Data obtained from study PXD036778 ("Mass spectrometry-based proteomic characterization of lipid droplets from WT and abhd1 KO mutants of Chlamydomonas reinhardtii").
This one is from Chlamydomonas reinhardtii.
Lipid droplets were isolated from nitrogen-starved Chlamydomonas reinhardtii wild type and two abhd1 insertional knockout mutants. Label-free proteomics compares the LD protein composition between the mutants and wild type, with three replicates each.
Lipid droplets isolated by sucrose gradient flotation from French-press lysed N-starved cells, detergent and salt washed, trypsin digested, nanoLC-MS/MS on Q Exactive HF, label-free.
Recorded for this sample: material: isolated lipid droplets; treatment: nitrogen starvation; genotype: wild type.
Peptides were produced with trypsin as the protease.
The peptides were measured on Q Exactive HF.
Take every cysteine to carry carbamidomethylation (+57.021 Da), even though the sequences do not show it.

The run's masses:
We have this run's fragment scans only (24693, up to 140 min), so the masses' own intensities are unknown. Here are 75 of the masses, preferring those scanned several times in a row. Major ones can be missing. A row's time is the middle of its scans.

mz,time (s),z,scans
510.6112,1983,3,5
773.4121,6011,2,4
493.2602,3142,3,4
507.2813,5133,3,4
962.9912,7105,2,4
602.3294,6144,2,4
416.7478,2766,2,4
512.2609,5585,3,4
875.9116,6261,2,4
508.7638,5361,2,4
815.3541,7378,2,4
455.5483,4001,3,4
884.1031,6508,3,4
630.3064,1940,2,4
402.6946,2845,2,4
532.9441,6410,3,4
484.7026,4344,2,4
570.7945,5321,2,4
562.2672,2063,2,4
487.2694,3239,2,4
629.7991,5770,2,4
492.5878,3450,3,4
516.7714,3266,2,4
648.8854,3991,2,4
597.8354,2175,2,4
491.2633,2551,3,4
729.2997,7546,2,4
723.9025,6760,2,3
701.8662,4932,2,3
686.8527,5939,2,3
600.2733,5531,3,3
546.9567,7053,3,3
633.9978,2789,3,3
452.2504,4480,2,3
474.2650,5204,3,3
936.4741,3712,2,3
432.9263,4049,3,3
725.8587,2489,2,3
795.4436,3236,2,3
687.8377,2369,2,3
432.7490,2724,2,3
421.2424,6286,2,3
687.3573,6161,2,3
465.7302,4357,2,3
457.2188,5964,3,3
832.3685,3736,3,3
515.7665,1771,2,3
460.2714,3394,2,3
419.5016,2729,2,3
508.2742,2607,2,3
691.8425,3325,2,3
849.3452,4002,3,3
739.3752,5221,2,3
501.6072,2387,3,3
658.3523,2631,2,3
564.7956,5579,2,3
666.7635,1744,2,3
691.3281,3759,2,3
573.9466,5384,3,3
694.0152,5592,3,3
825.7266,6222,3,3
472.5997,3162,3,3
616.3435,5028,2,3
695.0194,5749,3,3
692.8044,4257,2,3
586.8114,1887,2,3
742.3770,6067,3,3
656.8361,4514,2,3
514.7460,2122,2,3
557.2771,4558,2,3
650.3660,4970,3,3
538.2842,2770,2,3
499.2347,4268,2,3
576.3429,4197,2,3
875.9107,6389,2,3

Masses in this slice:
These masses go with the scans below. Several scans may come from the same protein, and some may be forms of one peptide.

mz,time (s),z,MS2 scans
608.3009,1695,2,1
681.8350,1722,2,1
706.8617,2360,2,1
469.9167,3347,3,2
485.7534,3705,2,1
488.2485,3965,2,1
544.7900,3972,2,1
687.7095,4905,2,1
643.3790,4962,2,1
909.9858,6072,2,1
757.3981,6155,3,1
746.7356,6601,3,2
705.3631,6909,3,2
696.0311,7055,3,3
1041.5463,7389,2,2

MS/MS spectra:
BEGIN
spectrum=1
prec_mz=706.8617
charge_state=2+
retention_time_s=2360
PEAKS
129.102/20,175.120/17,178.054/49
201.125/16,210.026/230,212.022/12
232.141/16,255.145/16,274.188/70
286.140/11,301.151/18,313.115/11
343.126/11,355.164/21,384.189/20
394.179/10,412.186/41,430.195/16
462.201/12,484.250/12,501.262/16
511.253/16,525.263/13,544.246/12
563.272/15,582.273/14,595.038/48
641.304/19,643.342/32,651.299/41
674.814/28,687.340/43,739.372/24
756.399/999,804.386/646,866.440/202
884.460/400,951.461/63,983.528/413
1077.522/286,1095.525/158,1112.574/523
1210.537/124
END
Peak annotations:
mz,ion
175.12,y1 +R
232.14,y2 +G
756.40,y7
884.46,y8 +Q
983.53,y9 +V
1112.57,y10 +E
301.15,b4
430.20,b5 +E
739.37,y7-NH3
866.44,y8-H2O
412.19,b5-H2O
511.25,b6-H2O
286.14,internal-GVE
355.16,internal-QPE
Best match: GSGVEVQPEQAVGR
Certainty: probable

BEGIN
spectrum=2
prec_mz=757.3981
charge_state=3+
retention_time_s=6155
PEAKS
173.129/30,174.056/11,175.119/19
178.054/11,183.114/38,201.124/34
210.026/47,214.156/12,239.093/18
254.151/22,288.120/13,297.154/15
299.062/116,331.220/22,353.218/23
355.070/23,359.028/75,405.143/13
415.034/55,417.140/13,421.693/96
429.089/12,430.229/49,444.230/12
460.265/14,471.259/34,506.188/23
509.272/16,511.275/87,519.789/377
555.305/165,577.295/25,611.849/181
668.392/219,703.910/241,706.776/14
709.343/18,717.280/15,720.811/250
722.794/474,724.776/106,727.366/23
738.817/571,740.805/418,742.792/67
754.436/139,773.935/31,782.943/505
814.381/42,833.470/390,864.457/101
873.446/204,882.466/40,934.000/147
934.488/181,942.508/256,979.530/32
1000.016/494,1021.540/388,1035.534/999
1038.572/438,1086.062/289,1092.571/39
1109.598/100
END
Peak annotations:
mz,ion
175.12,y1 +R
331.22,y2 +R
460.27,y3 +E
471.26,y8++
1038.57,y9 +P
519.79,y9++
1109.60,y10 +A
555.31,y10++
611.85,y11++ +L
668.39,y12++ +I
703.91,y13++ +A
754.44,y14++ +T
782.94,y15++ +G
833.47,y16++ +T
942.51,y17++ +W(diox)
1000.02,y18++ +D
1035.53,y19++ +A
1086.06,y20++ +T
201.12,b2 +VT
1021.54,y9-NH3
511.28,y9-NH3++
1092.57,y10-NH3
773.94,y15-H2O++
934.00,y17-NH3++
183.11,b2-H2O
254.15,b3-H2O
173.13,a2
288.12,internal-TAD
353.22,internal-PGVV
405.14,internal-ADW(diox)
506.19,internal-TADW(diox)
Best match: VTADW(diox)TGTAILAPPGVVEERR
Certainty: probable

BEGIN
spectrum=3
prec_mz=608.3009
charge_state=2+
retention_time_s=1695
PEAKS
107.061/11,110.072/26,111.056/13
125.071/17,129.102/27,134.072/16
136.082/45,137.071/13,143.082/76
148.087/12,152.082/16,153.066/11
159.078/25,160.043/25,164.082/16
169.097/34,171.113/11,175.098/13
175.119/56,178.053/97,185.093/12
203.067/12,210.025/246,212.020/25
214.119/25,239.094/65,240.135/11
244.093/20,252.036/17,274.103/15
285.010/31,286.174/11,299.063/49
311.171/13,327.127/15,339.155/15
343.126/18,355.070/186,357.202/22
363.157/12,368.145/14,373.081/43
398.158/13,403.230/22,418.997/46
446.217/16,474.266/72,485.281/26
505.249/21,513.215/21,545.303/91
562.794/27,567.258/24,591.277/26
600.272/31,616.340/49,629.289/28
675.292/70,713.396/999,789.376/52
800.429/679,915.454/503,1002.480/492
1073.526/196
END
Peak annotations:
mz,ion
175.12,y1 +R
403.23,y3 +VE
474.27,y4 +A
545.30,y5 +A
616.34,y6 +A
713.40,y7 +P
357.20,y7++
800.43,y8 +S
915.45,y9 +D
1002.48,y10 +S
1073.53,y11 +A
143.08,b2 +AA
214.12,b3 +A
600.27,b7
125.07,b2-H2O
159.08,internal-AS
169.10,internal-PA
171.11,internal-AV
185.09,internal-SP
203.07,internal-SD
240.14,internal-PAA
274.10,internal-ASD
311.17,internal-PAAA
Best match: AAASDSPAAAVER
Certainty: secure

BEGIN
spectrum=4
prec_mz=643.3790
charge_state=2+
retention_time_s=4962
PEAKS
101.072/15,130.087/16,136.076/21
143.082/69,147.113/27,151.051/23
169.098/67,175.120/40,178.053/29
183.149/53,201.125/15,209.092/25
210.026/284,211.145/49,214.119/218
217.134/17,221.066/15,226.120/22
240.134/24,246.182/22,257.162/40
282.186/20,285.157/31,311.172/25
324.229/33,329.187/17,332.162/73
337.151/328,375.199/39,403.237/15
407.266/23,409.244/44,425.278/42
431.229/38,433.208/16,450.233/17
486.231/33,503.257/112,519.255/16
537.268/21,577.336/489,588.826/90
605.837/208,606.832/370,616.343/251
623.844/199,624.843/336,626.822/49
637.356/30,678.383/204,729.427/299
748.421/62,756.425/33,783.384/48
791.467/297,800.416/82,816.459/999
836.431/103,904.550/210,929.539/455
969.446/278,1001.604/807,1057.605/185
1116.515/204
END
Peak annotations:
mz,ion
147.11,y1 +K
246.18,y2 +V
409.24,y3 +Y
577.34,y5 +PA
678.38,y6 +T
791.47,y7 +L
904.55,y8 +L
1001.60,y9 +P
143.08,b2 +AA
214.12,b3 +A
285.16,b4 +A
130.09,y1-NH3
257.16,a4
240.13,internal-AAP
311.17,internal-AAAP
324.23,internal-PLL
332.16,internal-PAY
425.28,internal-PLLT
431.23,internal-PAYV
433.21,internal-TPAY
136.08,imm. Y
Best match: AAAAPLLTPAYVK
Certainty: secure
Further peaks fit a co-eluting peptide: EPQLSLLQAER, charge 2, m/z 642.35; its peaks: y1 175.12, y3 375.20, y4 503.26, y5 616.34, y6 729.43, y7 816.46, y8 929.54, y9 1057.61

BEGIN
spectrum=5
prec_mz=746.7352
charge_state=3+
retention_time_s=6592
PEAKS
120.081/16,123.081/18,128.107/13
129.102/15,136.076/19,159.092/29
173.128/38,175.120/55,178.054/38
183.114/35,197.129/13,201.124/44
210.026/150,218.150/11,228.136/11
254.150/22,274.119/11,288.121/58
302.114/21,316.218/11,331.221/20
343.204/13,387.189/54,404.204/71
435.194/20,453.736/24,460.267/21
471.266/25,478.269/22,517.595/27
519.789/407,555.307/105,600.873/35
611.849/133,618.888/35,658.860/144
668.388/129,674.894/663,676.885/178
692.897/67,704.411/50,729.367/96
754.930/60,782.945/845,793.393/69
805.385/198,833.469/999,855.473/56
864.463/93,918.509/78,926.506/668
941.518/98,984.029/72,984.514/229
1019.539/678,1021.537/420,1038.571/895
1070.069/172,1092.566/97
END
Relative to scan 2, this peptide measures about 31.99 Da lighter. Shared peaks include that scan's y8++, y9, y9++, y10++, y11++, y12++, y15++ and y16++. Shifted by that mass, divided by the ion's charge: scan 2's y17++ to 926.51, y18++ to 984.03, y19++ to 1019.54, y20++ to 1070.07.
Peak annotations:
mz,ion
175.12,y1 +R
331.22,y2 +R
460.27,y3 +E
941.52,y8
471.27,y8++
1038.57,y9 +P
519.79,y9++
555.31,y10++ +A
611.85,y11++ +L
668.39,y12++ +I
782.95,y15++ +GTA
833.47,y16++ +T
926.51,y17++ +W
984.03,y18++ +D
1019.54,y19++ +A
1070.07,y20++ +T
201.12,b2 +VT
387.19,b4 +AD
1021.54,y9-NH3
183.11,b2-H2O
254.15,b3-H2O
173.13,a2
274.12,internal-DW-CO
288.12,internal-TAD
302.11,internal-DW
159.09,imm. W
Best match: VTADWTGTAILAPPGVVEERR
Certainty: secure

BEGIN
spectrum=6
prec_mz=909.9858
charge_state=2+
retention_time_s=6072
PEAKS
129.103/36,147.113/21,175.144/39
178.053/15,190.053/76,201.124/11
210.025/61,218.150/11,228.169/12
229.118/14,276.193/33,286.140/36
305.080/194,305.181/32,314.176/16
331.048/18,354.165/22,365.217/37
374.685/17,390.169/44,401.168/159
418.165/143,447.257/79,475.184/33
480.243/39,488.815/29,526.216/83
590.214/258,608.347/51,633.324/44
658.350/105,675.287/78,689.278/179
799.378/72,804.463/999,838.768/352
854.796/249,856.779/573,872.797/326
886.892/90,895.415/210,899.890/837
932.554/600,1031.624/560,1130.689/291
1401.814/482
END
Peak annotations:
mz,ion
147.11,y1 +K
218.15,y2 +A
365.22,y3 +F
480.24,y4 +D
608.35,y5 +K
804.46,y7 +PV
932.55,y8 +K
1031.62,y9 +V
1130.69,y10 +V
1401.81,y13 +GDV
190.05,b1 +(ac)-M(ox)
305.08,b2 +D
418.17,b3 +L
475.18,b4 +G
590.21,b5 +D
689.28,b6 +V
129.10,y1-H2O
201.12,y2-NH3
354.17,b3-CH4SO
526.22,b5-CH4SO
390.17,a3
228.17,internal-VK
229.12,internal-DL
286.14,internal-DLG
401.17,internal-DLGD
Best match: (ac)-M(ox)DLGDVVVKPVKDFAK
Certainty: secure

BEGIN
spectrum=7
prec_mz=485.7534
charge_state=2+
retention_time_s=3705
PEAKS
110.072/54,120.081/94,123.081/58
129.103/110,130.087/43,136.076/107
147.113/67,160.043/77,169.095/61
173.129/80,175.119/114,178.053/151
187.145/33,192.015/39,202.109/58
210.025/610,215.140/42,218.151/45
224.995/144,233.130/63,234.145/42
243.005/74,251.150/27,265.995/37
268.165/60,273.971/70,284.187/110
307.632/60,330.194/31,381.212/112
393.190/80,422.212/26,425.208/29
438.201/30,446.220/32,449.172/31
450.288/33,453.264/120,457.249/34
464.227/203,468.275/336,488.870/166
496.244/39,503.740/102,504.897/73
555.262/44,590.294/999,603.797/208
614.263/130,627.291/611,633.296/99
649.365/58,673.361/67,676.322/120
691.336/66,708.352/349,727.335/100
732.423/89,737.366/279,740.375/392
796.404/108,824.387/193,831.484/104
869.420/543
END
Peak annotations:
mz,ion
147.11,y1 +K
234.15,y2 +S
381.21,y3 +F
496.24,y4 +D
590.29,b4
737.37,b5 +F
824.39,b6 +S
129.10,y1-H2O
130.09,y1-NH3
457.25,b3-H2O
796.40,a6
120.08,imm. F
136.08,imm. Y
Best match: (ac)-RYIDFSK
Certainty: favoured

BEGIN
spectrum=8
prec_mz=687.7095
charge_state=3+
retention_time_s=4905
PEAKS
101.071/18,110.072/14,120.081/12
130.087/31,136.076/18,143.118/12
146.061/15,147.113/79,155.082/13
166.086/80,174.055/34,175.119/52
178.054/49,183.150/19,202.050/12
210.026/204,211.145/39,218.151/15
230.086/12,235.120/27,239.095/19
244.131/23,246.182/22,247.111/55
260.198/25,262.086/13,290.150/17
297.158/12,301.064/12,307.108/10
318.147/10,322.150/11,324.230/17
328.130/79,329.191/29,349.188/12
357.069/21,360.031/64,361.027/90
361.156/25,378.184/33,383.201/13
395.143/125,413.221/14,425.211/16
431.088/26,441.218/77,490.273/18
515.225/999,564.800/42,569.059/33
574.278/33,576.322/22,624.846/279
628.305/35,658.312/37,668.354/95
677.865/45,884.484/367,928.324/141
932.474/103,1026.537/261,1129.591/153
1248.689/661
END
Peak annotations:
mz,ion
147.11,y1 +K
260.20,y2 +L
576.32,y10++
1248.69,y11 +P
624.85,y11++
247.11,b2 +VM(ox)
361.16,b3 +N
130.09,y1-NH3
297.16,b3-CH4SO
322.15,internal-PHS
324.23,internal-PLL
658.31,internal-PHSHAQ
101.07,imm. Q
110.07,imm. H
120.08,imm. F
Best match: VM(ox)NQPLLPHSHAQFLALK as its M+1 isotope
Certainty: favoured

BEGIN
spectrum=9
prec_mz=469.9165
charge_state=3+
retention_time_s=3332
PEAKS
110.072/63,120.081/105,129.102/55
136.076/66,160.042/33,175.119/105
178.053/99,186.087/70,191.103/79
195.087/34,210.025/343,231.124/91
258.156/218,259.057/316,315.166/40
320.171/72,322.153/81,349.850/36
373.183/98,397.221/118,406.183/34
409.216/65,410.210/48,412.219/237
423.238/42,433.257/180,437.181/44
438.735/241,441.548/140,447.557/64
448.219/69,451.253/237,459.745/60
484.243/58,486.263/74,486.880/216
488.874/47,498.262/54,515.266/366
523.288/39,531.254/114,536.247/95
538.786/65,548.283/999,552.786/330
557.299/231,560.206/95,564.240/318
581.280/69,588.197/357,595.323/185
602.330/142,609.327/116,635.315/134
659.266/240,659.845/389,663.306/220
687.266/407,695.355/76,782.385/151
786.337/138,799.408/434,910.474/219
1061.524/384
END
Peak annotations:
mz,ion
191.10,y2 +TA
498.26,y5 +HGL
320.17,b2 +RY
433.26,b3 +I
548.28,b4 +D
695.36,b5 +F
782.39,b6 +S
910.47,b7 +K
552.79,b9++ +HG
609.33,b10++ +L
659.85,b11++ +T
531.25,b4-NH3
515.27,b8-H2O++
110.07,imm. H
120.08,imm. F
136.08,imm. Y
Best match: RYIDFSKHGLTA
Certainty: secure

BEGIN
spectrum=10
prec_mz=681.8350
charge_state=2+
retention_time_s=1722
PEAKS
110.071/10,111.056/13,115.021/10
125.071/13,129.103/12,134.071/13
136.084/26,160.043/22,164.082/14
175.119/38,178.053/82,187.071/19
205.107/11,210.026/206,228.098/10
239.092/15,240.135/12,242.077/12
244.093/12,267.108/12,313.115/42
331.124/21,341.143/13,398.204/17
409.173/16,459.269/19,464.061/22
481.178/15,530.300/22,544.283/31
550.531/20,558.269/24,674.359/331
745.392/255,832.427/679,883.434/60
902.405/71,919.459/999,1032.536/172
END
Peak annotations:
mz,ion
175.12,y1 +R
459.27,y5
530.30,y6 +A
674.36,y8 +GS
745.39,y9 +A
832.43,y10 +S
919.46,y11 +S
1032.54,y12 +L
187.07,b2 +AD
244.09,b3 +G
331.12,b4 +S
313.12,b4-H2O
Best match: ADGSLSSAGSAGGAVR
Certainty: secure

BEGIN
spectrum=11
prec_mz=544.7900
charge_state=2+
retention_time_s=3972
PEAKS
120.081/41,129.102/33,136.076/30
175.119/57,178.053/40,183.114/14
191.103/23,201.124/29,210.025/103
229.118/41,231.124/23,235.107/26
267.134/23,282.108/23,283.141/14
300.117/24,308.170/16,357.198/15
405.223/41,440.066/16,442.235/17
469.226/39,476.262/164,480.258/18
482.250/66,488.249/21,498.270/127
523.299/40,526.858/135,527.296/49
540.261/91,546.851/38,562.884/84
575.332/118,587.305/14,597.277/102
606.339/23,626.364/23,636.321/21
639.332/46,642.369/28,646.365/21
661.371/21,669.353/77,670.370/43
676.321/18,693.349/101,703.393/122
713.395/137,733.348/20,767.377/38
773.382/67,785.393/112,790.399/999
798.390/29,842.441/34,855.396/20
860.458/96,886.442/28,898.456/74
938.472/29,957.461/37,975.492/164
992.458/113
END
Relative to scan 9, this peptide measures about 319.16 Da lighter. The peaks in common include that scan's y2 and y5. Moved by the same mass: scan 9's b4 to 229.12 (b2 here).
Peak annotations:
mz,ion
191.10,y2 +TA
498.27,y5 +HGL
626.36,y6 +K
713.40,y7 +S
357.20,y7++
860.46,y8 +F
975.49,y9 +D
488.25,y9++
229.12,b2 +ID
785.39,b7
480.26,y5-H2O
842.44,y8-H2O
767.38,b7-H2O
201.12,a2
308.17,internal-HGL
120.08,imm. F
Best match: IDFSKHGLTA
Certainty: secure

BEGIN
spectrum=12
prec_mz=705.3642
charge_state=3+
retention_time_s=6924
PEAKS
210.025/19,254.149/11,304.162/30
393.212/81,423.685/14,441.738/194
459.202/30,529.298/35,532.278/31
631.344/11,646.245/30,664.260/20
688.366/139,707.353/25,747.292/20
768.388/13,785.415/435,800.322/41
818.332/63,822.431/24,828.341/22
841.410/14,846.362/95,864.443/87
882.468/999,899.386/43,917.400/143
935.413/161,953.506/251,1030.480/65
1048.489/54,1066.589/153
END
Compared with scan 2, this peptide measures about 156.10 Da lighter. Shifted by that mass, divided by the ion's charge: scan 2's y3 to 304.16 (y2 here), y8++ to 393.21 (y7++ here), y9 to 882.47 (y8 here), y9++ to 441.74 (y8++ here), y10 to 953.51 (y9 here).
Peak annotations:
mz,ion
304.16,y2 +ER
532.28,y4 +VE
631.34,y5 +V
688.37,y6 +G
785.42,y7 +P
393.21,y7++
882.47,y8 +P
441.74,y8++
953.51,y9 +A
1066.59,y10 +L
864.44,y16++
935.41,b9
1048.49,b10 +I
768.39,y7-NH3
254.15,b3-H2O
846.36,b8-H2O
917.40,b9-H2O
1030.48,b10-H2O
Best match: VTADW(diox)TGTAILAPPGVVEER
Certainty: favoured

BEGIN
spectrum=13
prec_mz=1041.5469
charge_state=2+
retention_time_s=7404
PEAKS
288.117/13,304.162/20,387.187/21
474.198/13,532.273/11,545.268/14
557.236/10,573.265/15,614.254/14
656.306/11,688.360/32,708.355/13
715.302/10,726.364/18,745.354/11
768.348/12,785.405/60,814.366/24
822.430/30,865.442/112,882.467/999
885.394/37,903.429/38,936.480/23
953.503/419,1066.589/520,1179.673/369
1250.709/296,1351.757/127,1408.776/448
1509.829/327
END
Relative to scan 5, the neutral mass is about 156.10 Da lighter. Shared peaks include that scan's b4. Shifted by that mass: that scan's y3 to 304.16 (y2 here), y9 to 882.47 (y8 here).
Peak annotations:
mz,ion
304.16,y2 +ER
532.27,y4 +VE
688.36,y6 +GV
882.47,y8 +PP
953.50,y9 +A
1066.59,y10 +L
1179.67,y11 +I
1250.71,y12 +A
1351.76,y13 +T
1408.78,y14 +G
1509.83,y15 +T
387.19,b4
573.27,b5 +W
903.43,b9
865.44,y8-NH3
936.48,y9-NH3
656.31,b6-H2O
814.37,b8-H2O
545.27,a5
288.12,internal-TAD
474.20,internal-TADW
Best match: VTADWTGTAILAPPGVVEER
Certainty: secure

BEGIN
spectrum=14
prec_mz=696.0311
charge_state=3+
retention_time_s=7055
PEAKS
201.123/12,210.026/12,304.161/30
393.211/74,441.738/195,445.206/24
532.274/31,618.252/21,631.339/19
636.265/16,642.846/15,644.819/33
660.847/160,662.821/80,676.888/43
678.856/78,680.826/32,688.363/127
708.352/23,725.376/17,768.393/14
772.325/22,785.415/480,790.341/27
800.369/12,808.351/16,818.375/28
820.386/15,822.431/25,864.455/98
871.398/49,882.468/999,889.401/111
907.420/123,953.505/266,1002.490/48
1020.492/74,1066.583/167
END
Relative to scan 13, the neutral mass is about 3.99 Da heavier. The peaks in common include that scan's y2, y4, y6, y8, y9 and y10. Shifted by that mass: scan 13's b9 to 907.42.
Peak annotations:
mz,ion
304.16,y2 +ER
532.27,y4 +VE
631.34,y5 +V
688.36,y6 +G
785.42,y7 +P
393.21,y7++
882.47,y8 +P
441.74,y8++
953.51,y9 +A
1066.58,y10 +L
201.12,b2 +VT
907.42,b9
1020.49,b10 +I
768.39,y7-NH3
864.46,y8-H2O
818.38,b8-H2O
889.40,b9-H2O
1002.49,b10-H2O
Best match: VTADW(kyn)TGTAILAPPGVVEER
Certainty: favoured

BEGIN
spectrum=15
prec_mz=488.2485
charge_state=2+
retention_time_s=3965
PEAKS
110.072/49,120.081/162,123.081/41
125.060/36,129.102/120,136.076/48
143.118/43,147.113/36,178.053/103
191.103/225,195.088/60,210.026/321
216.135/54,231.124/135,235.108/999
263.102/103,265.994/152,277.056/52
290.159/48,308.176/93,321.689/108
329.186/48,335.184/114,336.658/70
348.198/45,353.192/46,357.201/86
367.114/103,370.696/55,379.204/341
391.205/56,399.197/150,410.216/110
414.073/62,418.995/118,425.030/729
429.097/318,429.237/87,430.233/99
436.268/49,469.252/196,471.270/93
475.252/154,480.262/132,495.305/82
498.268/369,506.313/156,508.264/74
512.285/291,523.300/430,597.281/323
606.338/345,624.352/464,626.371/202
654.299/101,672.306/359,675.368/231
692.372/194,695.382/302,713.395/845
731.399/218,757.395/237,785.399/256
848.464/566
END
Against scan 11, this peptide measures about 113.08 Da lighter. Shared peaks include that scan's y2, y5, y6, y7 and y7++. Shifted by that mass: that scan's b7 to 672.31 (b6 here).
Peak annotations:
mz,ion
191.10,y2 +TA
498.27,y5 +HGL
626.37,y6 +K
713.40,y7 +S
357.20,y7++
263.10,b2 +DF
672.31,b6
336.66,b6++
785.40,b7 +L
480.26,y5-H2O
695.38,y7-H2O
348.20,y7-H2O++
597.28,b5-H2O
654.30,b6-H2O
235.11,a2
335.18,internal-SKH-H2O
353.19,internal-SKH
410.22,internal-SKHG
436.27,internal-KHGL
110.07,imm. H
120.08,imm. F
Best match: DFSKHGLTA
Certainty: secure

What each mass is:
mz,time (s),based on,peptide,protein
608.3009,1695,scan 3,AAASDSPAAAVER,AB hydrolase-1 domain-containing protein (A0A2K3D4B7)
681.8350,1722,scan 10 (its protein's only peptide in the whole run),ADGSLSSAGSAGGAVR,Hydroxyproline O-arabinosyltransferase-like domain-containing protein (A8J175) (rests on one peptide)
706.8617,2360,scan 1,GSGVEVQPEQAVGR,AB hydrolase-1 domain-containing protein (A0A2K3D4B7)
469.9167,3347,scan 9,RYIDFSKHGLTA,Phospholipid/glycerol acyltransferase domain-containing protein (A0A2K3DS05)
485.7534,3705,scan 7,(ac)-RYIDFSK (uncertain),"Phospholipid/glycerol acyltransferase domain-containing protein (A0A2K3DS05), if the peptide is right"
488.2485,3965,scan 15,DFSKHGLTA,Phospholipid/glycerol acyltransferase domain-containing protein (A0A2K3DS05)
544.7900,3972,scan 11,IDFSKHGLTA,Phospholipid/glycerol acyltransferase domain-containing protein (A0A2K3DS05)
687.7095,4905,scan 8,VM(ox)NQPLLPHSHAQFLALK as its M+1 isotope (uncertain),"Phospholipid/glycerol acyltransferase domain-containing protein (A0A2K3DS05), if the peptide is right"
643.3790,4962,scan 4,AAAAPLLTPAYVK,AB hydrolase-1 domain-containing protein (A0A2K3D4B7)
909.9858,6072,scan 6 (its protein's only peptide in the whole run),(ac)-M(ox)DLGDVVVKPVKDFAK,EZY23 (rests on one peptide)
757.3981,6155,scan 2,VTADW(diox)TGTAILAPPGVVEERR,Phospholipid/glycerol acyltransferase domain-containing protein (A0A2K3DS05)
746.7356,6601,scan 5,VTADWTGTAILAPPGVVEERR,Phospholipid/glycerol acyltransferase domain-containing protein (A0A2K3DS05)
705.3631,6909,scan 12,VTADW(diox)TGTAILAPPGVVEER (uncertain),"Phospholipid/glycerol acyltransferase domain-containing protein (A0A2K3DS05), if the peptide is right"
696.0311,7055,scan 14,VTADW(kyn)TGTAILAPPGVVEER (uncertain),"Phospholipid/glycerol acyltransferase domain-containing protein (A0A2K3DS05), if the peptide is right"
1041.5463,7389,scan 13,VTADWTGTAILAPPGVVEER,Phospholipid/glycerol acyltransferase domain-containing protein (A0A2K3DS05)

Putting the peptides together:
- Scans 1, 3 and 4: 3 peptides of AB hydrolase-1 domain-containing protein (CHLRE_12g524600v5, A0A2K3D4B7). These scans cover residues 257-269, 287-299 and 437-450 of its 485 residues.
- Scans 2, 5, 9, 11, 13 and 15: 5 peptides of Phospholipid/glycerol acyltransferase domain-containing protein (CHLRE_05g248150v5, A0A2K3DS05). These scans cover residues 339-370 of its 370 residues. Scans 7, 8, 12 and 14 may belong here too.